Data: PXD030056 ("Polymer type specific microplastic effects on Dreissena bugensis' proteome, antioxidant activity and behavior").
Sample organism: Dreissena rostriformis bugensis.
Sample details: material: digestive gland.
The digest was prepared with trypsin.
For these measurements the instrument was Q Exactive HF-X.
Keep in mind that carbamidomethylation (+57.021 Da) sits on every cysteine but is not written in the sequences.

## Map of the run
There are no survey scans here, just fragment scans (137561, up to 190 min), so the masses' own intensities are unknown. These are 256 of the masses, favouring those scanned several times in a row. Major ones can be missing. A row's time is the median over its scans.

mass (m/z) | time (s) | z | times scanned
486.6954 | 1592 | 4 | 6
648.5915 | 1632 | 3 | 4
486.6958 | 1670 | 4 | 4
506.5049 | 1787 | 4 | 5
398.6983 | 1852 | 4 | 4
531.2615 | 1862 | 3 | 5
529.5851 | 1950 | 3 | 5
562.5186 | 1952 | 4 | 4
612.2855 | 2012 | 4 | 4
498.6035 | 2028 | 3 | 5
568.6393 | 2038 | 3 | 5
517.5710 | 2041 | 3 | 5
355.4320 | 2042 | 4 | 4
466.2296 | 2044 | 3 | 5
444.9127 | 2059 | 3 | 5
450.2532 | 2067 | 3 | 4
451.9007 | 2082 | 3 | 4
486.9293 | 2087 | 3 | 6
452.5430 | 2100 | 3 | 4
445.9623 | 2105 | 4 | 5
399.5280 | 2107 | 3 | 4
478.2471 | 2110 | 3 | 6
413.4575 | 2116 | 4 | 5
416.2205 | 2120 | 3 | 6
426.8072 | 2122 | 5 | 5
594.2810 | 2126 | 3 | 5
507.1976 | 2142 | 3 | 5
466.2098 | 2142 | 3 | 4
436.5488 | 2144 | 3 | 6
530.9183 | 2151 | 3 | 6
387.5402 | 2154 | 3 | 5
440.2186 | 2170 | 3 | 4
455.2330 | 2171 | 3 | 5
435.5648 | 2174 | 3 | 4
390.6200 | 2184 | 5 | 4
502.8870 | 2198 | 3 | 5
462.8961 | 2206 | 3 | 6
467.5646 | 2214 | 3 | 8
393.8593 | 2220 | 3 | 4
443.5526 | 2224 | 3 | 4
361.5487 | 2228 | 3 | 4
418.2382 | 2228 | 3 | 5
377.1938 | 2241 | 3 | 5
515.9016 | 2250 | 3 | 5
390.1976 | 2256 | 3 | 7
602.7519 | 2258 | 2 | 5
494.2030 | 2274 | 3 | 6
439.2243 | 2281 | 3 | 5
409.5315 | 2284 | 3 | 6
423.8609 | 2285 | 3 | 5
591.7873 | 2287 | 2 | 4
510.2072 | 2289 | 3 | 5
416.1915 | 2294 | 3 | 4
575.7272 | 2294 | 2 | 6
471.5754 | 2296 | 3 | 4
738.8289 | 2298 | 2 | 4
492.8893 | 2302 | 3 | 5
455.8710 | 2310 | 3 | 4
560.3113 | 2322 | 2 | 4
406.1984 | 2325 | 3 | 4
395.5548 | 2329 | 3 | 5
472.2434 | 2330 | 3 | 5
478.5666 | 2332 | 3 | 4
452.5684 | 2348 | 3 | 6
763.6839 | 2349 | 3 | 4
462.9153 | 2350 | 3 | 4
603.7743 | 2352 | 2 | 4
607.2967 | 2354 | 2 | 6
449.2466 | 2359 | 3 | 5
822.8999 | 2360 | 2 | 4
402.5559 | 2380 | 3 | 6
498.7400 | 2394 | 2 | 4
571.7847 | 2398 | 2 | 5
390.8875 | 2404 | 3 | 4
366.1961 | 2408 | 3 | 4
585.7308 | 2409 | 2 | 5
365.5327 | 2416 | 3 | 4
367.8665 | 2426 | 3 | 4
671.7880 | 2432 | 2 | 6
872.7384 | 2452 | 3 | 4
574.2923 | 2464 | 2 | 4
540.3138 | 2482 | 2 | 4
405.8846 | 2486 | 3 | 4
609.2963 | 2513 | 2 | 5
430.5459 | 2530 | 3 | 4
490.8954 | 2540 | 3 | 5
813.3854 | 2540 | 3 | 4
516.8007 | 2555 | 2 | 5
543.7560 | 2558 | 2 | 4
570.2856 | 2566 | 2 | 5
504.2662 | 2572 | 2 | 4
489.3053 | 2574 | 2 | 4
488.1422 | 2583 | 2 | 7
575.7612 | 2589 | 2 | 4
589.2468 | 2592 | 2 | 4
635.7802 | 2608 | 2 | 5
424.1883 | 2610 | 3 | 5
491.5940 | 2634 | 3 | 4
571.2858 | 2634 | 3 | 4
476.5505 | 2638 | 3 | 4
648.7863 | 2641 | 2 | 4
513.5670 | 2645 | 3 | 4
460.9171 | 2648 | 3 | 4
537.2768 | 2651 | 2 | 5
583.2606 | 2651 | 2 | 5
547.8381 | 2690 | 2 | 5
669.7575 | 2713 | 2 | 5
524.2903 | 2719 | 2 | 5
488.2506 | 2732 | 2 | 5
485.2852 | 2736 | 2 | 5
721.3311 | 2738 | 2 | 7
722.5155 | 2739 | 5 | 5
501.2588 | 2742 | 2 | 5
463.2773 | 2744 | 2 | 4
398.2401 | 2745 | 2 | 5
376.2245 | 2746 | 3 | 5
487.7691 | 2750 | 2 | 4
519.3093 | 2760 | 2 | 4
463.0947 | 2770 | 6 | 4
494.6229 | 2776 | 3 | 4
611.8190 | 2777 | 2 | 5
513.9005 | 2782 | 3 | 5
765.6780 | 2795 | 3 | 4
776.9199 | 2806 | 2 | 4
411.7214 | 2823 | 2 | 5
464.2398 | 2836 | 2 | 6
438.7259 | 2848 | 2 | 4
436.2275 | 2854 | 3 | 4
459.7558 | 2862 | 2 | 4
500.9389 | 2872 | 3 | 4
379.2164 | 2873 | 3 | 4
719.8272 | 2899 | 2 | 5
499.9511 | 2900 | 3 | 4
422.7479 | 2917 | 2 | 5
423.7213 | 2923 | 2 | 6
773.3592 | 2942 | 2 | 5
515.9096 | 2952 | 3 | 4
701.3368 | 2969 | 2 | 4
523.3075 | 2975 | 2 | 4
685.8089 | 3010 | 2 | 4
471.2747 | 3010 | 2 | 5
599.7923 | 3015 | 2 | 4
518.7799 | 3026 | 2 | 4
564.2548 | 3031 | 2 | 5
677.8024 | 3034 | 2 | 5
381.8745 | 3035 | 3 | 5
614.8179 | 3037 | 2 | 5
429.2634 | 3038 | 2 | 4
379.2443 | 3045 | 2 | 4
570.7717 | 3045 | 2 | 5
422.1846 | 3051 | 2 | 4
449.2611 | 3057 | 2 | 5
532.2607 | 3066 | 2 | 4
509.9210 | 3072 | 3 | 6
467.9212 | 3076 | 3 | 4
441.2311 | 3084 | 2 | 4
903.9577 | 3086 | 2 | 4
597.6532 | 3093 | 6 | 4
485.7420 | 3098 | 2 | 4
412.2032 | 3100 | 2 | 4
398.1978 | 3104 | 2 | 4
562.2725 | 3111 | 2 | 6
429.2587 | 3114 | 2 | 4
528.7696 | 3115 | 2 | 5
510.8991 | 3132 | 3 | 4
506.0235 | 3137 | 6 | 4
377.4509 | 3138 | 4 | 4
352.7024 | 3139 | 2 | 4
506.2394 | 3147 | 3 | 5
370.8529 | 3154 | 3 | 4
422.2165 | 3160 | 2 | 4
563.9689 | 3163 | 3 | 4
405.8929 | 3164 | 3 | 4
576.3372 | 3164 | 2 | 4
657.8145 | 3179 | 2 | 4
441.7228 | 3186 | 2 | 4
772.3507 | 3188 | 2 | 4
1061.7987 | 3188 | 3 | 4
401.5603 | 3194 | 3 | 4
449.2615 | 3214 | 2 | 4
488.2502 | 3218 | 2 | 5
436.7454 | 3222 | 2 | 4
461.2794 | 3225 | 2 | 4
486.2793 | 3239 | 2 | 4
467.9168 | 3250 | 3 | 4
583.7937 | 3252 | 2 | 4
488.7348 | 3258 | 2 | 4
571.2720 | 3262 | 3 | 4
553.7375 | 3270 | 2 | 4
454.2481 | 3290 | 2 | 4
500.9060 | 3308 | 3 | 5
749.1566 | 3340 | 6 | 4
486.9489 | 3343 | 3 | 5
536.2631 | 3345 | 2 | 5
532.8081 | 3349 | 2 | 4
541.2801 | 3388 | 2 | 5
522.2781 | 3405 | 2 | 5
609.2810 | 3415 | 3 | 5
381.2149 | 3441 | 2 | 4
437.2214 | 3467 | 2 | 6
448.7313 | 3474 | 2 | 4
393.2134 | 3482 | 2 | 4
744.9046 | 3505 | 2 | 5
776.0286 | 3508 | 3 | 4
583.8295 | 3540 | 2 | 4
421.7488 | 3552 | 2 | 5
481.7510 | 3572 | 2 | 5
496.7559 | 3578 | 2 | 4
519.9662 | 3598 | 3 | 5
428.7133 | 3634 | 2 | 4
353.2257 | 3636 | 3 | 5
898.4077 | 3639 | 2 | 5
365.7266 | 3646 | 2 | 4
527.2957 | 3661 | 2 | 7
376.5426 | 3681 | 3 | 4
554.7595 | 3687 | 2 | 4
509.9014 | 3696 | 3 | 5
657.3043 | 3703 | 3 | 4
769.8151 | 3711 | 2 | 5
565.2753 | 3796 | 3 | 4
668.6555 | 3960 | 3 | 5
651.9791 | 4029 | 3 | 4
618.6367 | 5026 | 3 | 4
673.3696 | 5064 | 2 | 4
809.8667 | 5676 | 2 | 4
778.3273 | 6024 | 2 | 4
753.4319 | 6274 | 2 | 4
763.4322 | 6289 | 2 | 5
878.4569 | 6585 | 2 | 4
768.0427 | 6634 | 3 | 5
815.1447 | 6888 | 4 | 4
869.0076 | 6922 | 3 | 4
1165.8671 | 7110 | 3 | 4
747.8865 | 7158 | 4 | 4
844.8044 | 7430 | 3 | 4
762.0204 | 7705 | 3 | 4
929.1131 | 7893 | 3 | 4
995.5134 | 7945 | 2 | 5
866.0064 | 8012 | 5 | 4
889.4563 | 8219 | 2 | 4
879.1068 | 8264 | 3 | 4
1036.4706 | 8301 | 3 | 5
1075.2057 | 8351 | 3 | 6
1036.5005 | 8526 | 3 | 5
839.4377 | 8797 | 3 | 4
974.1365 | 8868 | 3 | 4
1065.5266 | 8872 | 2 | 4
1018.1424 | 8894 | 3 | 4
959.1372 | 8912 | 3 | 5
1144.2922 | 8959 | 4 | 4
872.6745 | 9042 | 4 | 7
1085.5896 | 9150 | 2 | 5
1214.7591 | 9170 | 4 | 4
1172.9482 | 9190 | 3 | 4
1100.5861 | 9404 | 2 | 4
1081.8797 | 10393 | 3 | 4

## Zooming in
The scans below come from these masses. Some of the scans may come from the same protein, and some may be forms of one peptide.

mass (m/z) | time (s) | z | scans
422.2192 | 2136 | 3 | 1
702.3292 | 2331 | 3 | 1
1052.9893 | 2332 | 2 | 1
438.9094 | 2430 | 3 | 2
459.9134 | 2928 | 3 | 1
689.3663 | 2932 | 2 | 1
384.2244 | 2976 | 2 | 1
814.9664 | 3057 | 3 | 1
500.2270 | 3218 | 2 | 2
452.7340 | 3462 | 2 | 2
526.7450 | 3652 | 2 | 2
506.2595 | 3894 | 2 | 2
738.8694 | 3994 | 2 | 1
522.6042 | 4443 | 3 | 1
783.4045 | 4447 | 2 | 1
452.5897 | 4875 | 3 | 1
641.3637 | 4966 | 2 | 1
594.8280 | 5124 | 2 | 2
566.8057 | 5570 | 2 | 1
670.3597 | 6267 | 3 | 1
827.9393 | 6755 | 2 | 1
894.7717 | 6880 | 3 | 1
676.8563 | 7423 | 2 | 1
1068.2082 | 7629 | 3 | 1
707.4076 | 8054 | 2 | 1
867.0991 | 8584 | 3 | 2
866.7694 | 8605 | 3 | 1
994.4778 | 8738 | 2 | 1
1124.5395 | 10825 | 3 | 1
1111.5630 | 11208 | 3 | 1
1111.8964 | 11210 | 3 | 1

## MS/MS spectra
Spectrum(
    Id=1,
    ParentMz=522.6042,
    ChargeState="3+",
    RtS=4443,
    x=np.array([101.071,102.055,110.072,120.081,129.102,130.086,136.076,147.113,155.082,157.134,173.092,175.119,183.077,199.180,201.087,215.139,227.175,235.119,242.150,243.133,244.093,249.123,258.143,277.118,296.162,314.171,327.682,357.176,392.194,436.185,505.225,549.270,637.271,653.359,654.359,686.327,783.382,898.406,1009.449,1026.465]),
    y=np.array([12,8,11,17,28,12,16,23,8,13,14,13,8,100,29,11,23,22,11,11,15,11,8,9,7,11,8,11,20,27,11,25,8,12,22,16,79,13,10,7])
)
Marked peaks:
- y1 +K, 147.113
- y3 +CE, 436.185
- y4 +I, 549.270
- y5 +H, 686.327
- y6 +P, 783.382
- y6^2, 392.194
- y7 +D, 898.406
- y8 +Q, 1026.465
- b2 +LI, 227.175
- y1-H2O, 129.102
- y1-NH3, 130.086
- y2-H2O, 258.143
- y8-NH3, 1009.449
- y8-NH3^2, 505.225
- a2, 199.180
- internal EA-CO, 173.092
- internal EA-H2O, 183.077
- internal EA, 201.087
- internal IE-CO, 215.139
- internal PH, 235.119
- internal LQ, 242.150
- internal IE, 243.133
- internal QD, 244.093
- internal IEA-H2O, 296.162
- internal IEA, 314.171
- internal LQD, 357.176
- internal PHICE, 637.271
- imm(Q), 101.071
- imm(E), 102.055
- imm(H), 110.072
Putative peptide: LIEALQDPHICEK
Reliability: 99%
Alternatives: none close
Protein: DUF3456 domain-containing protein (DPMN_024501, A0A9D4RAZ4, Dreissena polymorpha)

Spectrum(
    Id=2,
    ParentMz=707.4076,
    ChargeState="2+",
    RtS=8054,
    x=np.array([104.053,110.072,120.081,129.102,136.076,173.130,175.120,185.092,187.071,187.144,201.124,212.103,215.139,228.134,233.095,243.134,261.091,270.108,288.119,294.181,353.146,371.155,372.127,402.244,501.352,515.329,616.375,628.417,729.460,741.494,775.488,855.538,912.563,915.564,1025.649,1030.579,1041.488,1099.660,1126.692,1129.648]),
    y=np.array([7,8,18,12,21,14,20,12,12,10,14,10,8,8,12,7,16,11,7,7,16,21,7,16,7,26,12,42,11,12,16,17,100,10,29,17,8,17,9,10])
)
Marked peaks:
- y3 +NVR(+14.02), 402.244
- y4 +L, 515.329
- y5 +L, 628.417
- y6 +I, 741.494
- y7 +N, 855.538
- y8 +G, 912.563
- y9 +L, 1025.649
- y10 +T, 1126.692
- b2 +AD, 187.071
- b3 +T, 288.119
- b3-H2O, 270.108
- b4-H2O, 371.155
- internal TL-CO, 187.144
- internal TL, 215.139
- internal NI, 228.134
Putative peptide: ADTTLGNILLNVR(+14.02)
Reliability: 45%
Alternatives: none close
Protein: RanBD1 domain-containing protein (DPMN_001463, A0A9D4RSV9, Dreissena polymorpha), if the peptide is right

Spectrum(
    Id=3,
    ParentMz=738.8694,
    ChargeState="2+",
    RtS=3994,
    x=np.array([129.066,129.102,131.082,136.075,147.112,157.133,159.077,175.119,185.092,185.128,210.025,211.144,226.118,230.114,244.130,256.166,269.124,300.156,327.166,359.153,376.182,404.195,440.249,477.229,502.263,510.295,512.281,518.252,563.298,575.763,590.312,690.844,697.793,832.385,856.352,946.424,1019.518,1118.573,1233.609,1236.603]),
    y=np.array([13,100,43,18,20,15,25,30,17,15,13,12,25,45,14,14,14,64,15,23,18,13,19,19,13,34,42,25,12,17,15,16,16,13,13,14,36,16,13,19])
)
Marked peaks:
- y1 +K, 147.112
- y4 +GGD, 376.182
- y5 +T, 477.229
- y6 +L, 590.312
- y10, 1019.518
- y11 +V, 1118.573
- y12 +D, 1233.609
- b2 +DK, 244.130
- b3 +D, 359.153
- y1-H2O, 129.102
- b2-H2O, 226.118
Putative peptide: DKDVGCIVLTGGDK
Reliability: 99%
Alternatives: none close
Protein: Enoyl-CoA hydratase, mitochondrial (DPMN_190724, A0A9D4B6D9, Dreissena polymorpha)

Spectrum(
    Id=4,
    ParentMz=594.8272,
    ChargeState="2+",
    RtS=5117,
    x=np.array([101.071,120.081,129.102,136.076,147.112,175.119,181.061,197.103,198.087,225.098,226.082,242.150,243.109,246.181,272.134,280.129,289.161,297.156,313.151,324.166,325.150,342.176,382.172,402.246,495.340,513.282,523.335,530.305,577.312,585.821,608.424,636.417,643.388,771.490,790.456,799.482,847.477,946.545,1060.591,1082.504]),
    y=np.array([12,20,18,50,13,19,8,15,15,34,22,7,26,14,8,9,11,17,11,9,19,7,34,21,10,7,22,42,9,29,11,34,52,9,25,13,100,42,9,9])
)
Marked peaks:
- y1 +R, 175.119
- y2 +N, 289.161
- y3 +L, 402.246
- y4 +Q, 530.305
- y5 +I, 643.388
- y6 +F, 790.456
- y7 +G, 847.477
- y8 +V, 946.545
- y9 +N, 1060.591
- b2 +QN, 243.109
- b3 +V, 342.176
- y2-NH3, 272.134
- y4-NH3, 513.282
- b2-H2O, 225.098
- b2-NH3, 226.082
- b3-H2O, 324.166
- b3-NH3, 325.150
- b4-NH3, 382.172
- a1, 101.071
- p-H2O^2, 585.821
- internal IQ, 242.150
- imm(F), 120.081
Putative peptide: QNVGFIQLNR
Reliability: 99%
Alternatives: none close
Protein: Enoyl-CoA hydratase, mitochondrial (DPMN_190724, A0A9D4B6D9, Dreissena polymorpha)

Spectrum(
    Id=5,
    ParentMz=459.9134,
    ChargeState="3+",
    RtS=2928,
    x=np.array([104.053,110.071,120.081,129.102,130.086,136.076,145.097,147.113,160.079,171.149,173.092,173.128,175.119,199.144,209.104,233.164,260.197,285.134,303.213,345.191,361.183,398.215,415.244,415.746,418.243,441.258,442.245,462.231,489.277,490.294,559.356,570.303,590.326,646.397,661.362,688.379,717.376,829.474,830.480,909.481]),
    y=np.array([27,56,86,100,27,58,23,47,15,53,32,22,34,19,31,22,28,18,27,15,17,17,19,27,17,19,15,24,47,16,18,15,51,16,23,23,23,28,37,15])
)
Marked peaks:
- y1 +K, 147.113
- y2 +R, 303.213
- y3 +D, 418.243
- y4 +A, 489.277
- y5 +T, 590.326
- y6 +A, 661.362
- y8 +TF, 909.481
- b3 +IFH, 398.215
- b5 +AT, 570.303
- b6 +F, 717.376
- y1-H2O, 129.102
- y1-NH3, 130.086
- a2, 233.164
- imm(H), 110.071
- imm(F), 120.081
Putative peptide: IFHATFATADRK
Reliability: 99%
Alternatives: none close
Protein: Enoyl-CoA hydratase, mitochondrial (DPMN_190724, A0A9D4B6D9, Dreissena polymorpha)

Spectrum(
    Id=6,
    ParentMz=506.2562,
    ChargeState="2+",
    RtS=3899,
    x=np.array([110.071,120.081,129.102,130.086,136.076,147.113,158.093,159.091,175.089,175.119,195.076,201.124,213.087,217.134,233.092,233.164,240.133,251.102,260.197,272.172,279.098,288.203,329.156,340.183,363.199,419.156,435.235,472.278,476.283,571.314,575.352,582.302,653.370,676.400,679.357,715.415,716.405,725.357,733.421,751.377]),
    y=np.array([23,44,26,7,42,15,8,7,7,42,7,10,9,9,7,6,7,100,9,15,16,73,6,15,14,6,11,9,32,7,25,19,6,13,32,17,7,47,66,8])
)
Marked peaks:
- y1 +R, 175.119
- y3 +ST, 363.199
- y4 +I, 476.283
- y5 +V, 575.352
- y6 +T, 676.400
- y7 +G, 733.421
- b2 +DY, 279.098
- y1-NH3, 158.093
- y7-H2O, 715.415
- b4-H2O, 419.156
- a2, 251.102
- internal TV, 201.124
- imm(Y), 136.076
Putative peptide: DYGTVISTR
Reliability: 99%
Alternatives: none close
Protein: RRM domain-containing protein (DPMN_063662, A0A9D4CAY4, Dreissena polymorpha)

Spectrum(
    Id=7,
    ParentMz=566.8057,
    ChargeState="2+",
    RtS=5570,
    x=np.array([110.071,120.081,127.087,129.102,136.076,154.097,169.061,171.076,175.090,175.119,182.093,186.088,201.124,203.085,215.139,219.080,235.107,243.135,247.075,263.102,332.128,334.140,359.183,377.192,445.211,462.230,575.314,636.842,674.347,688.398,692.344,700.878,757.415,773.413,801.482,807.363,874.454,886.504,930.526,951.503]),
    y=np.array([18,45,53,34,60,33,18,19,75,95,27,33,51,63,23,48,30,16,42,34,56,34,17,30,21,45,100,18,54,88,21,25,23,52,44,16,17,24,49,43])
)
Marked peaks:
- y1 +R, 175.119
- y4 +TAD, 462.230
- y5 +L, 575.314
- y6 +I, 688.398
- y7 +L, 801.482
- y8 +E, 930.526
- b2 +AM, 203.085
- b3 +E, 332.128
- b4 +L, 445.211
- a2, 175.090
Putative peptide: AMELILTADR
Reliability: 99%
Alternatives: none close
Protein: Enoyl-CoA hydratase, mitochondrial (DPMN_190724, A0A9D4B6D9, Dreissena polymorpha)

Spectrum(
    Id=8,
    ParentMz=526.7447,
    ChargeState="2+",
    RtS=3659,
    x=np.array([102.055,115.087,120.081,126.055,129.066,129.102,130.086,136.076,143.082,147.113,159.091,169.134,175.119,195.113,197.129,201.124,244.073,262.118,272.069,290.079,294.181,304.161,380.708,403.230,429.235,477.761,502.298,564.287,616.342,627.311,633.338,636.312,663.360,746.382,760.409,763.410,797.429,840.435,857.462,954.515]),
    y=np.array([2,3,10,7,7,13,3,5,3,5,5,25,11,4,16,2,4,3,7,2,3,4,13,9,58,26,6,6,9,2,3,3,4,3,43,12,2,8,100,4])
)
Marked peaks:
- y1 +R, 175.119
- y2 +E, 304.161
- y3 +V, 403.230
- y4 +V, 502.298
- y5 +N, 616.342
- y6 +F, 763.410
- b2 +EC, 290.079
- y6-NH3, 746.382
- b2-H2O, 272.069
- a1, 102.055
- imm(F), 120.081
Putative peptide: ECFNVVER
Reliability: 99%
Alternatives: none close
Protein: DUF3456 domain-containing protein (DPMN_024501, A0A9D4RAZ4, Dreissena polymorpha)
Probably co-isolated: VPPPVNQFR, charge 2, m/z 527.29; its peaks: b2 197.129, b3 294.181, y4 564.287, y5 663.360, y6 760.409, y7 857.462, y8 954.515

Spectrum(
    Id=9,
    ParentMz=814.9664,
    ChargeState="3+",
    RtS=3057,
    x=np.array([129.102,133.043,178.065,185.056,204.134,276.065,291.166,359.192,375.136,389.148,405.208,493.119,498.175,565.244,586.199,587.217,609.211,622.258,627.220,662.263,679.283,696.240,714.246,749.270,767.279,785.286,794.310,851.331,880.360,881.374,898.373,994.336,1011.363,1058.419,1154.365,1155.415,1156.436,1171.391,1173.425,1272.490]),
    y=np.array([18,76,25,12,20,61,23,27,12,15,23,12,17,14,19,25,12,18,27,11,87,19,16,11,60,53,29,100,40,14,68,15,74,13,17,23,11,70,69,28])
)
Marked peaks: -
Putative peptide: none found

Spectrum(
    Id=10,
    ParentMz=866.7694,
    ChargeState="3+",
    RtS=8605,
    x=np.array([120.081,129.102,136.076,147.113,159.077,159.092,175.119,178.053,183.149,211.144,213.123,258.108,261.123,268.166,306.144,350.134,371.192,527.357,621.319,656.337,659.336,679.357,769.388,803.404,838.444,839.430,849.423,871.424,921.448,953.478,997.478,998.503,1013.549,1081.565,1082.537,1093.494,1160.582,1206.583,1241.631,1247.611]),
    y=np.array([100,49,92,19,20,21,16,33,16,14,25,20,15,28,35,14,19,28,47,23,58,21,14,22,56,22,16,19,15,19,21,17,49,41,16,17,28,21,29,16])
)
Marked peaks:
- y1 +K, 147.113
- y6, 656.337
- y7 +F, 803.404
- y9 +PL, 1013.549
- b2 +SA, 159.077
- b3 +F, 306.144
- y1-H2O, 129.102
- y24-NH3^2, 1247.611
- imm(F), 120.081
Putative peptide: SAFAGFGGFKPTQTSTPLFTGGFFK
Reliability: 90%
Alternatives: none close
Protein: RanBD1 domain-containing protein (DPMN_001463, A0A9D4RSV9, Dreissena polymorpha)

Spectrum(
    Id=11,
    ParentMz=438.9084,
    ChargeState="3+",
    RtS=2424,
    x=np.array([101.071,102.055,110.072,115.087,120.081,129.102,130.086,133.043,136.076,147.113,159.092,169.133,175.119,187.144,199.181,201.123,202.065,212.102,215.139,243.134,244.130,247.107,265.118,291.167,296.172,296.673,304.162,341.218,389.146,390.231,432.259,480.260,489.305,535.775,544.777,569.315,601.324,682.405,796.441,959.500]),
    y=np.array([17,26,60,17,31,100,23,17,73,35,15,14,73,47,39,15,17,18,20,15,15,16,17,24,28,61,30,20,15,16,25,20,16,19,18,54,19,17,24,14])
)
Marked peaks:
- y1 +R, 175.119
- y2 +E, 304.162
- y3 +K, 432.259
- y4 +H, 569.315
- y5 +I, 682.405
- y6 +N, 796.441
- y7 +Y, 959.500
- y7^2, 480.260
- y8^2 +E, 544.777
- y9^2 +L, 601.324
- y8-H2O^2, 535.775
- a2, 199.181
- internal LE-CO, 215.139
- internal LE, 243.134
- imm(E), 102.055
- imm(H), 110.072
- imm(Y), 136.076
Putative peptide: ILEYNIHKER
Reliability: 99%
Alternatives: none close
Protein: DUF3456 domain-containing protein (DPMN_024501, A0A9D4RAZ4, Dreissena polymorpha)

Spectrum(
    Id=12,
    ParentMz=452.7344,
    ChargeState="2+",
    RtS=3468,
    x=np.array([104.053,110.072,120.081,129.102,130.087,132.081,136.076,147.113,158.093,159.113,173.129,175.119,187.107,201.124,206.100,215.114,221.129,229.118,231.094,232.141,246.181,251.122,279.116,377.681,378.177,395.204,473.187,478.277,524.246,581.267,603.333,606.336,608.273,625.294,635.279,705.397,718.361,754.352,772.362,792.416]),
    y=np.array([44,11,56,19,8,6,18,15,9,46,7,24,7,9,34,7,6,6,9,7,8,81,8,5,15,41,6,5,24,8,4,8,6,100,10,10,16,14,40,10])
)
Marked peaks:
- y1 +K, 147.113
- y2 +V, 246.181
- y5 +LED, 603.333
- y6 +D, 718.361
- b2 +SV, 187.107
- y1-H2O, 129.102
- y1-NH3, 130.087
- a2, 159.113
Putative peptide: SVDLEDVK
Reliability: 90%
Alternatives: none close
Protein: MHD domain-containing protein (DPMN_105054, A0A9D4K228, Dreissena polymorpha)

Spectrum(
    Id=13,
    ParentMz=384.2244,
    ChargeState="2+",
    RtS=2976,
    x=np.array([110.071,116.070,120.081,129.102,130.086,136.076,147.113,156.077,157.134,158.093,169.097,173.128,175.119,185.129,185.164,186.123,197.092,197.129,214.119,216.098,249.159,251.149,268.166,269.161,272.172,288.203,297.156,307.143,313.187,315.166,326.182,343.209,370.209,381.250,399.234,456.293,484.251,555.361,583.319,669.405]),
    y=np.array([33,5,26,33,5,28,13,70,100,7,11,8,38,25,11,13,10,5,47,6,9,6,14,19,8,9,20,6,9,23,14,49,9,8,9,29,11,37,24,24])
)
Marked peaks:
- y1 +R, 175.119
- y2 +P, 272.172
- y5 +PVD, 583.319
- b2 +AL, 185.129
- b4 +PV, 381.250
- y1-NH3, 158.093
- a2, 157.134
Putative peptide: ALPVDPR
Reliability: 90%
Alternatives: none close
Protein: Uncharacterized protein (DPMN_162134, A0A9D4EPT1, Dreissena polymorpha)

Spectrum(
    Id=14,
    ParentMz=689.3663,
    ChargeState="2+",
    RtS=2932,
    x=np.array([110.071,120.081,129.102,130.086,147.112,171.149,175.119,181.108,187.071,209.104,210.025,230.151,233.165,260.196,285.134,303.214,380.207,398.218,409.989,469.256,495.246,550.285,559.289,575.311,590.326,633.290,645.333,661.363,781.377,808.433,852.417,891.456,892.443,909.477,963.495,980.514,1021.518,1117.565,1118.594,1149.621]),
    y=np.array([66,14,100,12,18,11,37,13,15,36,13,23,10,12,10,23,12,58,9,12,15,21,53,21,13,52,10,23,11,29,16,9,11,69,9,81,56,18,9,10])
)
The same neutral mass as scan 5, at another charge and at about the same time. Shared peaks include that scan's b3, y1, y2, y5, y6 and y8.
Marked peaks:
- y1 +K, 147.112
- y2 +R, 303.214
- y5 +TAD, 590.326
- y6 +A, 661.363
- y7 +F, 808.433
- y8 +T, 909.477
- y9 +A, 980.514
- y10 +H, 1117.565
- y10^2, 559.289
- b3 +IFH, 398.218
- b4 +A, 469.256
- y1-H2O, 129.102
- y1-NH3, 130.086
- y8-H2O, 891.456
- y8-NH3, 892.443
- y9-NH3, 963.495
- y10-H2O^2, 550.285
- b3-H2O, 380.207
- a2, 233.165
- internal HA-CO, 181.108
- internal AD, 187.071
- internal HA, 209.104
- internal FH, 285.134
- imm(H), 110.071
- imm(F), 120.081
Putative peptide: IFHATFATADRK
Reliability: 99%
Alternatives: none close
Protein: Enoyl-CoA hydratase, mitochondrial (DPMN_190724, A0A9D4B6D9, Dreissena polymorpha)

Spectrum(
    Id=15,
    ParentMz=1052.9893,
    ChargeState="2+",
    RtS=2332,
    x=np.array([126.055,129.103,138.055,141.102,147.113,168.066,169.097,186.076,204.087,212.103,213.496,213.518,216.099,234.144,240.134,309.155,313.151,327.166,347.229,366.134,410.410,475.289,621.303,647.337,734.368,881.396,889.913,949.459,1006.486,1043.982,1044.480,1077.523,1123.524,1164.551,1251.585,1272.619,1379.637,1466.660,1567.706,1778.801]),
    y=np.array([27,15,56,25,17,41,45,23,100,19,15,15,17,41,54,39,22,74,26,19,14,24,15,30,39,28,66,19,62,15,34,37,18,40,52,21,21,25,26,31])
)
Marked peaks:
- y1 +K, 147.113
- y2 +S, 234.144
- y3 +L, 347.229
- y4 +Q, 475.289
- y6 +GD, 647.337
- y7 +S, 734.368
- y9 +SQ, 949.459
- y10 +G, 1006.486
- y11 +A, 1077.523
- y12 +S, 1164.551
- y13 +S, 1251.585
- y14 +Q, 1379.637
- y15 +S, 1466.660
- y16 +T, 1567.706
- y18 +PN, 1778.801
- y18^2, 889.913
- b2 +PA, 169.097
- b3 +A, 240.134
- b4 +S, 327.166
- y1-H2O, 129.103
- y18-NH3^2, 881.396
- b4-H2O, 309.155
- b7-H2O, 621.303
- a2, 141.102
- p-H2O^2, 1043.982
- p-NH3^2, 1044.480
- internal PN, 212.103
- internal NT, 216.099
- internal PNT, 313.151
Putative peptide: PAASPNTSQSSAGSQSGDQLSK
Reliability: 99%
Alternatives: none close
Protein: RRM domain-containing protein (DPMN_063662, A0A9D4CAY4, Dreissena polymorpha)

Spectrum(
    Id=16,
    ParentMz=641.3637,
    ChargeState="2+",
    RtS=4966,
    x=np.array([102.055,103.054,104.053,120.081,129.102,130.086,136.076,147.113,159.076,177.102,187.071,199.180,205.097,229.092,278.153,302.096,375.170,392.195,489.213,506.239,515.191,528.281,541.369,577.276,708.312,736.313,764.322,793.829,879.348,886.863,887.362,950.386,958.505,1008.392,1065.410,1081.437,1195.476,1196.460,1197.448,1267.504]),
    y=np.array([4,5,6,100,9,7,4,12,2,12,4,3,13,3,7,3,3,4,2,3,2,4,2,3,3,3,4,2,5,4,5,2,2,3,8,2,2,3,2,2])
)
Marked peaks:
- y1 +K, 147.113
- y5, 541.369
- y9, 958.505
- y10^2 +P, 528.281
- y1-H2O, 129.102
- y1-NH3, 130.086
- a2, 199.180
- imm(E), 102.055
Putative peptide: ILPGCAEPLLAK
Reliability: 90%
Alternatives: none close
Protein: RRM domain-containing protein (DPMN_063662, A0A9D4CAY4, Dreissena polymorpha)
Probably co-isolated: FGEDAERYEDMANNMK, charge 3, m/z 640.60; its peaks: b2 205.097, y2 278.153, y3 392.195, y4 506.239, y5 577.276, y6 708.312

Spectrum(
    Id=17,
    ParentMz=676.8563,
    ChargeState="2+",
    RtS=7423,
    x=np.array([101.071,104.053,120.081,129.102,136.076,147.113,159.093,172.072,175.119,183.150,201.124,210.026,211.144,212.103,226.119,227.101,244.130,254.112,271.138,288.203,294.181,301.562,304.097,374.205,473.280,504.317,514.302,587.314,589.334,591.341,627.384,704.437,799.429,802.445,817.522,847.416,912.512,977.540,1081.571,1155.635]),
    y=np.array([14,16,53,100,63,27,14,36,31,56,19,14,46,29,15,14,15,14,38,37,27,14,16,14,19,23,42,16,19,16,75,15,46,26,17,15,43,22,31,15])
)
Marked peaks:
- y1 +K, 147.113
- y2 +F, 294.181
- y4 +PI, 504.317
- y5 +S, 591.341
- y6 +L, 704.437
- y7 +I, 817.522
- y8 +C, 977.540
- b2 +NP, 212.103
- y1-H2O, 129.102
- imm(F), 120.081
- imm(Y), 136.076
Putative peptide: NPYCILSPIFK selected as M+1
Reliability: 99%
Alternatives: none close
Protein: RanBD1 domain-containing protein (DPMN_001463, A0A9D4RSV9, Dreissena polymorpha)

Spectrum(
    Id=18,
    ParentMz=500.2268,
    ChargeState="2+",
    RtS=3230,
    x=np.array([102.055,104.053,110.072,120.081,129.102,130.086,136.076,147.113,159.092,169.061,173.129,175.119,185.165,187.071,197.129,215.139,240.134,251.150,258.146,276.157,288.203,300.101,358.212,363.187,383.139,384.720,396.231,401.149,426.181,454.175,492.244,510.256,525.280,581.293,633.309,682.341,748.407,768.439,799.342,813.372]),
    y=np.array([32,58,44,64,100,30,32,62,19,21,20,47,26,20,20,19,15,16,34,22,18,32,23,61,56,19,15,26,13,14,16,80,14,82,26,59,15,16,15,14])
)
Marked peaks:
- y1 +K, 147.113
- y2 +E, 276.157
- y3 +S, 363.187
- y4 +F, 510.256
- y5 +A, 581.293
- y6 +T, 682.341
- b2 +EG, 187.071
- y1-H2O, 129.102
- y1-NH3, 130.086
- y2-H2O, 258.146
- y4-H2O, 492.244
- b2-H2O, 169.061
- b3-H2O, 300.101
- b4-H2O, 401.149
- a1, 102.055
- imm(M), 104.053
- imm(F), 120.081
Putative peptide: EGMTAFSEK
Reliability: 99%
Alternatives: none close
Protein: Enoyl-CoA hydratase, mitochondrial (DPMN_190724, A0A9D4B6D9, Dreissena polymorpha)

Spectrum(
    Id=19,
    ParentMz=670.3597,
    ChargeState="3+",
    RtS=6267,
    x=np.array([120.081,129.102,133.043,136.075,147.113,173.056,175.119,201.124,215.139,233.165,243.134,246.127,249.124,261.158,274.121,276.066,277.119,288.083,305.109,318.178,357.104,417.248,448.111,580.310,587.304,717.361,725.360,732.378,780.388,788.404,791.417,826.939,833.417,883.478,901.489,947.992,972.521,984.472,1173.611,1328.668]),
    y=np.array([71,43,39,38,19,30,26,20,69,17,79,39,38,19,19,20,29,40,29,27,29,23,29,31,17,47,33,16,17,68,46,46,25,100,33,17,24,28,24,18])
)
Marked peaks:
- y1 +R, 175.119
- y6, 732.378
- y7 +T, 833.417
- y12, 1328.668
- y14^2 +PR, 791.417
- y15^2 +A, 826.939
- y16^2 +I, 883.478
- y17^2 +E, 947.992
- b2 +LE, 243.134
- a2, 215.139
Putative peptide: LEIAPRPPMAVTNAVSWR selected as M+1
Reliability: 90%
Alternatives: none close
Protein: MHD domain-containing protein (DPMN_105054, A0A9D4K228, Dreissena polymorpha)

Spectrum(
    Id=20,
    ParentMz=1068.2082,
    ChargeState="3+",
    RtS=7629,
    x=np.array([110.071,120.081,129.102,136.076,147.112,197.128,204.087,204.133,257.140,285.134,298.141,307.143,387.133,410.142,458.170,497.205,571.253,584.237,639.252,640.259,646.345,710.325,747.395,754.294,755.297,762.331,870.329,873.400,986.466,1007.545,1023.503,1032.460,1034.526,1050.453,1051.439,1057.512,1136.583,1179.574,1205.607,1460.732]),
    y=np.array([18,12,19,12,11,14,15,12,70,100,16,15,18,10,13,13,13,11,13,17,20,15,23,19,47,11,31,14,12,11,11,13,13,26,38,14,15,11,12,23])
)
Marked peaks: -
Putative peptide: no peptide assigned

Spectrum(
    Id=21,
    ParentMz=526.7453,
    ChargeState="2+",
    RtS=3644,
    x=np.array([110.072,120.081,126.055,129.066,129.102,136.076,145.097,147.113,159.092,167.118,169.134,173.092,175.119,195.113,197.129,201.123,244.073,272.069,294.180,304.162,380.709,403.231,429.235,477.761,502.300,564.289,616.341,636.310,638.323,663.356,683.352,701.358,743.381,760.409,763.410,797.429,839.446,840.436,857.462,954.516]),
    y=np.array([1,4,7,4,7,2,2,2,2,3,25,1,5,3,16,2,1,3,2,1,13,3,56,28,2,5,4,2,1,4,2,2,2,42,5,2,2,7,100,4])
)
The same precursor as scan 8 and at about the same time. Recurring here: that scan's y1, y2, y3, y4, y5 and y6.
Marked peaks:
- y1 +R, 175.119
- y2 +E, 304.162
- y3 +V, 403.231
- y4 +V, 502.300
- y5 +N, 616.341
- y6 +F, 763.410
- b2-H2O, 272.069
- imm(F), 120.081
Putative peptide: ECFNVVER
Reliability: 90%
Alternatives: none close
Protein: DUF3456 domain-containing protein (DPMN_024501, A0A9D4RAZ4, Dreissena polymorpha)
Probably co-isolated: VPPPVNQFR, charge 2, m/z 527.29; its peaks: b2 197.129, b3 294.180, y4 564.289, y5 663.356, y6 760.409, y7 857.462, y8 954.516

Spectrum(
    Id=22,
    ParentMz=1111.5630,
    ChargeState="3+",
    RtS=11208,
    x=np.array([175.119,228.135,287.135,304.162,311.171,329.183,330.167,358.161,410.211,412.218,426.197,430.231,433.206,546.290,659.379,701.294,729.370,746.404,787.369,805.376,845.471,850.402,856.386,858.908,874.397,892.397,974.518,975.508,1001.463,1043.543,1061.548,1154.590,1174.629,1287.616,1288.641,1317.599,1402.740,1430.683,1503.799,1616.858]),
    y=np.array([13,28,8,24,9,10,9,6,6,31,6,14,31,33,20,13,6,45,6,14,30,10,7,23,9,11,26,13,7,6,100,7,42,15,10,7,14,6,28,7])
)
Marked peaks:
- y1 +R, 175.119
- y2 +E, 304.162
- y3 +E, 433.206
- y4 +L, 546.290
- y5 +L, 659.379
- y6 +S, 746.404
- y7 +V, 845.471
- y8 +E, 974.518
- y9 +S, 1061.548
- y10 +I, 1174.629
- y12 +DL, 1402.740
- y13 +T, 1503.799
- b2 +VQ, 228.135
- b3 +T, 329.183
- b4 +T, 430.231
- b7 +PDY, 805.376
- b8 +S, 892.397
- b12, 1317.599
- b13 +L, 1430.683
- y2-NH3, 287.135
- y9-H2O, 1043.543
- b3-H2O, 311.171
- b4-H2O, 412.218
- b7-H2O, 787.369
- b8-H2O, 874.397
- internal ITD, 330.167
- internal PQEA, 426.197
Putative peptide: VQTTPDYSPQEALTNAITDLISEVSLLEER
Reliability: 99%
Alternatives: none close
Protein: DNA-directed RNA polymerase RBP11-like dimerisation domain-containing protein (DPMN_009789, A0A9D4N125, Dreissena polymorpha)

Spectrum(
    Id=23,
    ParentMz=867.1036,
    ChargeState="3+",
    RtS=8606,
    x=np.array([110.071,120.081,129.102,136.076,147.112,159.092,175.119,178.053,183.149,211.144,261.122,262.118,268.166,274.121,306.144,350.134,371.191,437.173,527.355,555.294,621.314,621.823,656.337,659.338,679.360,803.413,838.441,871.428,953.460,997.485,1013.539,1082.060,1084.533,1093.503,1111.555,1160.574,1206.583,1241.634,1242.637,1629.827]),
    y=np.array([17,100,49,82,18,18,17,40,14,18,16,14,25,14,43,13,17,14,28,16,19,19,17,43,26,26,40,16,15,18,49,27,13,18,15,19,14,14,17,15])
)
Marked peaks:
- y1 +K, 147.112
- y5, 555.294
- y6 +T, 656.337
- y7 +F, 803.413
- y9 +PL, 1013.539
- y21^2, 1111.555
- b3 +SAF, 306.144
- y1-H2O, 129.102
- b10-NH3, 953.460
- internal GFG, 262.118
- imm(F), 120.081
Putative peptide: SAFAGFGGFKPTQTSTPLFTGGFFK selected as M+1
Reliability: 85%
Alternatives: SAFAGFGGFKPTQ(+0.98)TSTPLFTGGFFK, probability 5%
Protein: RanBD1 domain-containing protein (DPMN_001463, A0A9D4RSV9, Dreissena polymorpha)

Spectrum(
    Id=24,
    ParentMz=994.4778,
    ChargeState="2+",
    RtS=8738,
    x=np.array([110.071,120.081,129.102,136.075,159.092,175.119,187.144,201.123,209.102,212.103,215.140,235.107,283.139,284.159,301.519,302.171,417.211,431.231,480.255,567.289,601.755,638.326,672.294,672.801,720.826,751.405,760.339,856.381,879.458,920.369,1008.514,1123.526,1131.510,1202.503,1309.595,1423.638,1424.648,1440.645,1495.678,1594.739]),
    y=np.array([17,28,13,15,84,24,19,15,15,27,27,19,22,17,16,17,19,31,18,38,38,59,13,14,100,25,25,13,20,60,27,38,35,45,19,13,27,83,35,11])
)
Marked peaks:
- y1 +R, 175.119
- y9, 1131.510
- y11^2 +PD, 672.294
- y12 +P, 1440.645
- y12^2, 720.826
- b2 +TI, 215.140
- b3 +S, 302.171
- b3-H2O, 284.159
- b4-H2O, 431.231
- a2, 187.144
- imm(F), 120.081
- imm(Y), 136.075
- y11^2+i, 672.801
Putative peptide: TISFVPPDGEFELMSYR
Reliability: 90%
Alternatives: none close
Protein: MHD domain-containing protein (DPMN_105054, A0A9D4K228, Dreissena polymorpha)

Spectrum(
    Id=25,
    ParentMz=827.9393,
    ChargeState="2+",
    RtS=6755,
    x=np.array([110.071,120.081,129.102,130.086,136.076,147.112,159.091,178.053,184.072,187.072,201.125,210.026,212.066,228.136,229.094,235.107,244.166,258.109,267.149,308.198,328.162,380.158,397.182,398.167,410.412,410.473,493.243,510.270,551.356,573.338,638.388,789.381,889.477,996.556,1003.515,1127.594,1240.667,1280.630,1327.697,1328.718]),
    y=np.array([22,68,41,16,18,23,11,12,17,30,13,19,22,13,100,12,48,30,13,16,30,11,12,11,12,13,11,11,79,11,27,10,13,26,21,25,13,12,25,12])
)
Marked peaks:
- y1 +K, 147.112
- y2 +P, 244.166
- y5 +PPI, 551.356
- y6 +S, 638.388
- y9 +CVV, 996.556
- y10 +M, 1127.594
- y11 +L, 1240.667
- b2 +NN, 229.094
- b3 +V, 328.162
- y1-H2O, 129.102
- y1-NH3, 130.086
- b2-NH3, 212.066
- b4-H2O, 397.182
- b4-NH3, 398.167
- b5-H2O, 510.270
- internal SL, 201.125
- internal PPI, 308.198
Putative peptide: NNVSLMCVVSPPIPK
Reliability: 99%
Alternatives: none close
Protein: RanBD1 domain-containing protein (DPMN_001463, A0A9D4RSV9, Dreissena polymorpha)

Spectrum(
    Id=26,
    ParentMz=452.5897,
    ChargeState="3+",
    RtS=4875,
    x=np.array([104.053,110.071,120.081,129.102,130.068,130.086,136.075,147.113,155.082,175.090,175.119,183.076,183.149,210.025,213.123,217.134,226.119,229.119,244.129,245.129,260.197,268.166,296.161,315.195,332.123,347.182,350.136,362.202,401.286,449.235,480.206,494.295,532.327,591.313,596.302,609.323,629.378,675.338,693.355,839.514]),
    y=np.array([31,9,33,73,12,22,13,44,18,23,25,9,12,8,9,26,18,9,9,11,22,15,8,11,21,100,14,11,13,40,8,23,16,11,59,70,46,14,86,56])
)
Marked peaks:
- y1 +R, 175.119
- y3 +LI, 401.286
- y4 +M, 532.327
- y5 +P, 629.378
- y5^2, 315.195
- y7 +PI, 839.514
- a2, 175.090
- imm(M), 104.053
Putative peptide: MAADKPIPMLIR
Reliability: 90%
Alternatives: none close
Protein: RanBD1 domain-containing protein (DPMN_001463, A0A9D4RSV9, Dreissena polymorpha)

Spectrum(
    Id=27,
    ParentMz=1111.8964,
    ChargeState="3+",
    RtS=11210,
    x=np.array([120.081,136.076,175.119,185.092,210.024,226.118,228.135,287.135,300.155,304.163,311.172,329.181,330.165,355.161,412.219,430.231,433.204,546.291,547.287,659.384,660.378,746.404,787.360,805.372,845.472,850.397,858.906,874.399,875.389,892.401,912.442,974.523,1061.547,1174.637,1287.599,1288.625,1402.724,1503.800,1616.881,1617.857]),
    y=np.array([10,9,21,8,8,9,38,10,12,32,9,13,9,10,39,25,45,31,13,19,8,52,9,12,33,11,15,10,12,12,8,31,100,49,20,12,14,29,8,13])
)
Marked peaks:
- y1 +R, 175.119
- y2 +E, 304.163
- y3 +E, 433.204
- y4 +L, 546.291
- y5 +L, 659.384
- y6 +S, 746.404
- y7 +V, 845.472
- y8 +E, 974.523
- y9 +S, 1061.547
- y10 +I, 1174.637
- y12 +DL, 1402.724
- y13 +T, 1503.800
- y14 +I, 1616.881
- b2 +VQ, 228.135
- b3 +T, 329.181
- b4 +T, 430.231
- b7 +PDY, 805.372
- b8 +S, 892.401
- y2-NH3, 287.135
- b3-H2O, 311.172
- b4-H2O, 412.219
- b7-H2O, 787.360
- b8-H2O, 874.399
- b8-NH3, 875.389
- internal SP, 185.092
- internal PQ, 226.118
- internal TTP, 300.155
- internal ITD, 330.165
- internal PQE, 355.161
- imm(Y), 136.076
Putative peptide: VQTTPDYSPQEALTNAITDLISEVSLLEER selected as M+1
Reliability: 98%
Alternatives: none close
Protein: DNA-directed RNA polymerase RBP11-like dimerisation domain-containing protein (DPMN_009789, A0A9D4N125, Dreissena polymorpha)

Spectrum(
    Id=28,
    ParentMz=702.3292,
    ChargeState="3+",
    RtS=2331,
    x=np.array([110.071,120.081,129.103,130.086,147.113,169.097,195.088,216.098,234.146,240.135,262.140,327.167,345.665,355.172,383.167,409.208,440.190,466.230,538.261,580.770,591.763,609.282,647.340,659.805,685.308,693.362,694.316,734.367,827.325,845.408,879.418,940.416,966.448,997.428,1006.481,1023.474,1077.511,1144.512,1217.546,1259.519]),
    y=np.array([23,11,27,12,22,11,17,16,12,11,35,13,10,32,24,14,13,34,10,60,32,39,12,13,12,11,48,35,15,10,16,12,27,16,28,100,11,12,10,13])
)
Same neutral mass as scan 15, at another charge and at about the same time. The peaks in common include scan 15's b3, b4, y1, y2, y6, y7, y10 and y11.
Marked peaks:
- y1 +K, 147.113
- y2 +S, 234.146
- y6, 647.340
- y7 +S, 734.367
- y10 +GSQ, 1006.481
- y11 +A, 1077.511
- b2 +PA, 169.097
- b3 +A, 240.135
- b4 +S, 327.167
- b6 +PN, 538.261
- y1-H2O, 129.103
- y1-NH3, 130.086
- y8-NH3, 845.408
- y9-H2O^2, 466.230
- internal SAG, 216.098
Putative peptide: PAASPNTSQSSAGSQSGDQLSK
Reliability: 90%
Alternatives: none close
Protein: RRM domain-containing protein (DPMN_063662, A0A9D4CAY4, Dreissena polymorpha)

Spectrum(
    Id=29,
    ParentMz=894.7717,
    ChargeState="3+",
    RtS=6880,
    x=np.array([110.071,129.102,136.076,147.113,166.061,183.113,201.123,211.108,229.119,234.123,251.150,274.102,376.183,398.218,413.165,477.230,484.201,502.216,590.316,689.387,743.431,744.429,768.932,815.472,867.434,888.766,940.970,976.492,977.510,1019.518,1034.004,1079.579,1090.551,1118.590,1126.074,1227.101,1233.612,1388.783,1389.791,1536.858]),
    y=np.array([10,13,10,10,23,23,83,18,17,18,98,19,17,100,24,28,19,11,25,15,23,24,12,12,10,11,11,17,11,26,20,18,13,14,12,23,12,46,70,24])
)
Marked peaks:
- y1 +K, 147.113
- y4 +GGD, 376.183
- y5 +T, 477.230
- y6 +L, 590.316
- y7 +V, 689.387
- y10 +GCI, 1019.518
- y11 +V, 1118.590
- y12 +D, 1233.612
- y16^2, 867.434
- y17^2 +F, 940.970
- y18^2 +A, 976.492
- y19^2 +D, 1034.004
- y20^2 +L, 1090.551
- y21^2 +A, 1126.074
- y23^2 +SD, 1227.101
- b2 +EV, 229.119
- b5 +SDA, 502.216
- y1-H2O, 129.102
- b2-H2O, 211.108
- b4-H2O, 413.165
- b5-H2O, 484.201
- a2, 201.123
- p-NH3^3, 888.766
- internal SDA, 274.102
Putative peptide: EVSDALDAFEKDKDVGCIVLTGGDK selected as M+1
Reliability: 99%
Alternatives: none close
Protein: Enoyl-CoA hydratase, mitochondrial (DPMN_190724, A0A9D4B6D9, Dreissena polymorpha)

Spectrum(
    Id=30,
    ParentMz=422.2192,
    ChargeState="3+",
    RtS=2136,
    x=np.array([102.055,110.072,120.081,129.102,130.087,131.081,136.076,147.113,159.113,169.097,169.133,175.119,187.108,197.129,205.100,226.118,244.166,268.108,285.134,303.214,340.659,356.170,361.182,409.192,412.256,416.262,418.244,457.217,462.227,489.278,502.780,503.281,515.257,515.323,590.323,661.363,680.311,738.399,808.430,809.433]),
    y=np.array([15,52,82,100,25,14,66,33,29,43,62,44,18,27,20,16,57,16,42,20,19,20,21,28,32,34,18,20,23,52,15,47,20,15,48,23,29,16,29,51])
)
Relative to scan 14, the neutral mass is about 113.08 Da lighter. Shared peaks include scan 14's y1, y2, y5, y6 and y7. Moved by the same mass: that scan's b3 to 285.134 (b2 here), b4 to 356.170 (b3 here).
Marked peaks:
- y1 +K, 147.113
- y2 +R, 303.214
- y3 +D, 418.244
- y4 +A, 489.278
- y5 +T, 590.323
- y6 +A, 661.363
- y7 +F, 808.430
- b2 +FH, 285.134
- b3 +A, 356.170
- b4 +T, 457.217
- y1-H2O, 129.102
- y1-NH3, 130.087
- imm(H), 110.072
- imm(F), 120.081
Putative peptide: FHATFATADRK
Reliability: 99%
Alternatives: none close
Protein: Enoyl-CoA hydratase, mitochondrial (DPMN_190724, A0A9D4B6D9, Dreissena polymorpha)

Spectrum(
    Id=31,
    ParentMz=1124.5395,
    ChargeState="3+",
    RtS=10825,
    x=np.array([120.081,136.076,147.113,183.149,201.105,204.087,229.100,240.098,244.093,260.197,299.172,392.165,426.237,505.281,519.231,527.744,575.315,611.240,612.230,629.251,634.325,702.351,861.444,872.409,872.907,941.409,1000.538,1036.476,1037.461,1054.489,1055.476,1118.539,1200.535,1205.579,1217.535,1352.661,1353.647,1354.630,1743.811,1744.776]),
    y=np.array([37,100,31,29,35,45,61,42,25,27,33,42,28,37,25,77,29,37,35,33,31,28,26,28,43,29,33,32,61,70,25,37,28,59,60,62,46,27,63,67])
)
Marked peaks:
- y1 +K, 147.113
- y2 +L, 260.197
- y4 +NM, 505.281
- y5 +E, 634.325
- y7 +NL, 861.444
- y9 +EQ, 1118.539
- y10 +S, 1205.579
- y11 +F, 1352.661
- b5, 629.251
- b8 +PTN, 941.409
- b9 +L, 1054.489
- b10 +Y, 1217.535
- b2-NH3, 240.098
- b5-H2O, 611.240
- b5-NH3, 612.230
- b9-H2O, 1036.476
- b9-NH3, 1037.461
- b10-NH3, 1200.535
- internal QD, 244.093
- internal IAN, 299.172
- internal PTNL, 426.237
- imm(F), 120.081
- imm(Y), 136.076
Putative peptide: QQEQDPTNLYIANLP(+15.99)LYFSEQNLENMLK selected as M+2
Reliability: 90%
Alternatives: none close
Protein: RRM domain-containing protein (DPMN_063662, A0A9D4CAY4, Dreissena polymorpha)

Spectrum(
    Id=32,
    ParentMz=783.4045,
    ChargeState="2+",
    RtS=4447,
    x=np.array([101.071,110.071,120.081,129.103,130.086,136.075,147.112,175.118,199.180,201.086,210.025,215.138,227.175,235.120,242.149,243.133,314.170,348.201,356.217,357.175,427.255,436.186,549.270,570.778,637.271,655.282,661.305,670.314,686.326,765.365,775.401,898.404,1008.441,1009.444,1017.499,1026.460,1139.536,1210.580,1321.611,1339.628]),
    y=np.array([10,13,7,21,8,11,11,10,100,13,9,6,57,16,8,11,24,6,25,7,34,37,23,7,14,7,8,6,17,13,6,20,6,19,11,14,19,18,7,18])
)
Same neutral mass as scan 1, in a different charge state and at about the same time. Recurring here: scan 1's b2, y1, y3, y4, y5, y7 and y8.
Marked peaks:
- y1 +K, 147.112
- y3 +CE, 436.186
- y4 +I, 549.270
- y5 +H, 686.326
- y7 +DP, 898.404
- y8 +Q, 1026.460
- y9 +L, 1139.536
- y10 +A, 1210.580
- y11 +E, 1339.628
- y11^2, 670.314
- b2 +LI, 227.175
- b3 +E, 356.217
- b4 +A, 427.255
- y1-H2O, 129.103
- y1-NH3, 130.086
- y6-H2O, 765.365
- y8-H2O, 1008.441
- y8-NH3, 1009.444
- y11-H2O, 1321.611
- y11-H2O^2, 661.305
- a2, 199.180
- internal EA, 201.086
- internal IE-CO, 215.138
- internal PH, 235.120
- internal LQ, 242.149
- internal IE, 243.133
- internal IEA, 314.170
- internal PHI, 348.201
- internal LQD, 357.175
- internal PHICE, 637.271
- imm(Q), 101.071
- imm(H), 110.071
Putative peptide: LIEALQDPHICEK
Reliability: 99%
Alternatives: none close
Protein: DUF3456 domain-containing protein (DPMN_024501, A0A9D4RAZ4, Dreissena polymorpha)

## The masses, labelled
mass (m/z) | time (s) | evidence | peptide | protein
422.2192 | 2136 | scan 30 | FHATFATADRK | Enoyl-CoA hydratase, mitochondrial (A0A9D4B6D9)
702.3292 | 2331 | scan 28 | PAASPNTSQSSAGSQSGDQLSK | RRM domain-containing protein (A0A9D4CAY4)
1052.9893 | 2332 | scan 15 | PAASPNTSQSSAGSQSGDQLSK | RRM domain-containing protein (A0A9D4CAY4)
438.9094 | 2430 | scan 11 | ILEYNIHKER | DUF3456 domain-containing protein (A0A9D4RAZ4)
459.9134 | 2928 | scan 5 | IFHATFATADRK | Enoyl-CoA hydratase, mitochondrial (A0A9D4B6D9)
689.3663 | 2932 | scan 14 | IFHATFATADRK | Enoyl-CoA hydratase, mitochondrial (A0A9D4B6D9)
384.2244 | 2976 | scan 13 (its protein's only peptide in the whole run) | ALPVDPR | Uncharacterized protein (A0A9D4EPT1) (rests on one peptide)
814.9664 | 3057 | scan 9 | unknown | -
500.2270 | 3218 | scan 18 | EGMTAFSEK | Enoyl-CoA hydratase, mitochondrial (A0A9D4B6D9)
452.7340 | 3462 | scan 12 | SVDLEDVK | MHD domain-containing protein (A0A9D4K228)
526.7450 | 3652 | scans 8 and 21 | ECFNVVER | DUF3456 domain-containing protein (A0A9D4RAZ4)
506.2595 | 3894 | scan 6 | DYGTVISTR | RRM domain-containing protein (A0A9D4CAY4)
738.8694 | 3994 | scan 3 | DKDVGCIVLTGGDK | Enoyl-CoA hydratase, mitochondrial (A0A9D4B6D9)
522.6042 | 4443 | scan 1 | LIEALQDPHICEK | DUF3456 domain-containing protein (A0A9D4RAZ4)
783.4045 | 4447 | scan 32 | LIEALQDPHICEK | DUF3456 domain-containing protein (A0A9D4RAZ4)
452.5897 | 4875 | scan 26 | MAADKPIPMLIR | RanBD1 domain-containing protein (A0A9D4RSV9)
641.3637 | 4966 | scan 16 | ILPGCAEPLLAK | RRM domain-containing protein (A0A9D4CAY4)
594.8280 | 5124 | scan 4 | QNVGFIQLNR | Enoyl-CoA hydratase, mitochondrial (A0A9D4B6D9)
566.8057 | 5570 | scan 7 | AMELILTADR | Enoyl-CoA hydratase, mitochondrial (A0A9D4B6D9)
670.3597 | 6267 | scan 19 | LEIAPRPPMAVTNAVSWR selected as M+1 | MHD domain-containing protein (A0A9D4K228)
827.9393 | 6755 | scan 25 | NNVSLMCVVSPPIPK | RanBD1 domain-containing protein (A0A9D4RSV9)
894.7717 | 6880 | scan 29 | EVSDALDAFEKDKDVGCIVLTGGDK selected as M+1 | Enoyl-CoA hydratase, mitochondrial (A0A9D4B6D9)
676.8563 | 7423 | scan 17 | NPYCILSPIFK selected as M+1 | RanBD1 domain-containing protein (A0A9D4RSV9)
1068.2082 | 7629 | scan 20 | unknown | -
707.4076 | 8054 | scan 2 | ADTTLGNILLNVR(+14.02) (only a guess) | RanBD1 domain-containing protein (A0A9D4RSV9), if the peptide is right
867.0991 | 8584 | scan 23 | SAFAGFGGFKPTQTSTPLFTGGFFK selected as M+1 | RanBD1 domain-containing protein (A0A9D4RSV9)
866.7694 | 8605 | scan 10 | SAFAGFGGFKPTQTSTPLFTGGFFK | RanBD1 domain-containing protein (A0A9D4RSV9)
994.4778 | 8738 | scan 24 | TISFVPPDGEFELMSYR | MHD domain-containing protein (A0A9D4K228)
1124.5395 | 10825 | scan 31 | QQEQDPTNLYIANLP(+15.99)LYFSEQNLENMLK selected as M+2 | RRM domain-containing protein (A0A9D4CAY4)
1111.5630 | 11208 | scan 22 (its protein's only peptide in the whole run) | VQTTPDYSPQEALTNAITDLISEVSLLEER | DNA-directed RNA polymerase RBP11-like dimerisation domain-containing protein (A0A9D4N125) (rests on one peptide)
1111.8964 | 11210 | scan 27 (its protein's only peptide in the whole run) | VQTTPDYSPQEALTNAITDLISEVSLLEER selected as M+1 | DNA-directed RNA polymerase RBP11-like dimerisation domain-containing protein (A0A9D4N125) (rests on one peptide)

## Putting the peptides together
- Scans 1, 8, 11, 21 and 32: 3 peptides of DUF3456 domain-containing protein (DPMN_024501, A0A9D4RAZ4, Dreissena polymorpha). These scans cover residues 80-102 and 151-158 of its 236 residues.
- Scans 3, 4, 5, 7, 14, 18, 29 and 30: 7 peptides of Enoyl-CoA hydratase, mitochondrial (DPMN_190724, A0A9D4B6D9, Dreissena polymorpha). These scans cover residues 17-26, 40-64, 160-169 and 234-254 of its 262 residues.
- Scans 6, 15, 16, 28 and 31: 4 peptides of RRM domain-containing protein (DPMN_063662, A0A9D4CAY4, Dreissena polymorpha). These scans cover residues 18-39, 113-149 and 183-194 of its 322 residues.
- Scans 10, 17, 23, 25 and 26: 4 peptides of RanBD1 domain-containing protein (DPMN_001463, A0A9D4RSV9, Dreissena polymorpha). These scans cover residues 56-80, 146-156 and 349-375 of its 394 residues. Scan 2 may belong here too.
- Scans 12, 19 and 24: 3 peptides of MHD domain-containing protein (DPMN_105054, A0A9D4K228, Dreissena polymorpha). These scans cover residues 142-159, 229-236 and 251-267 of its 422 residues.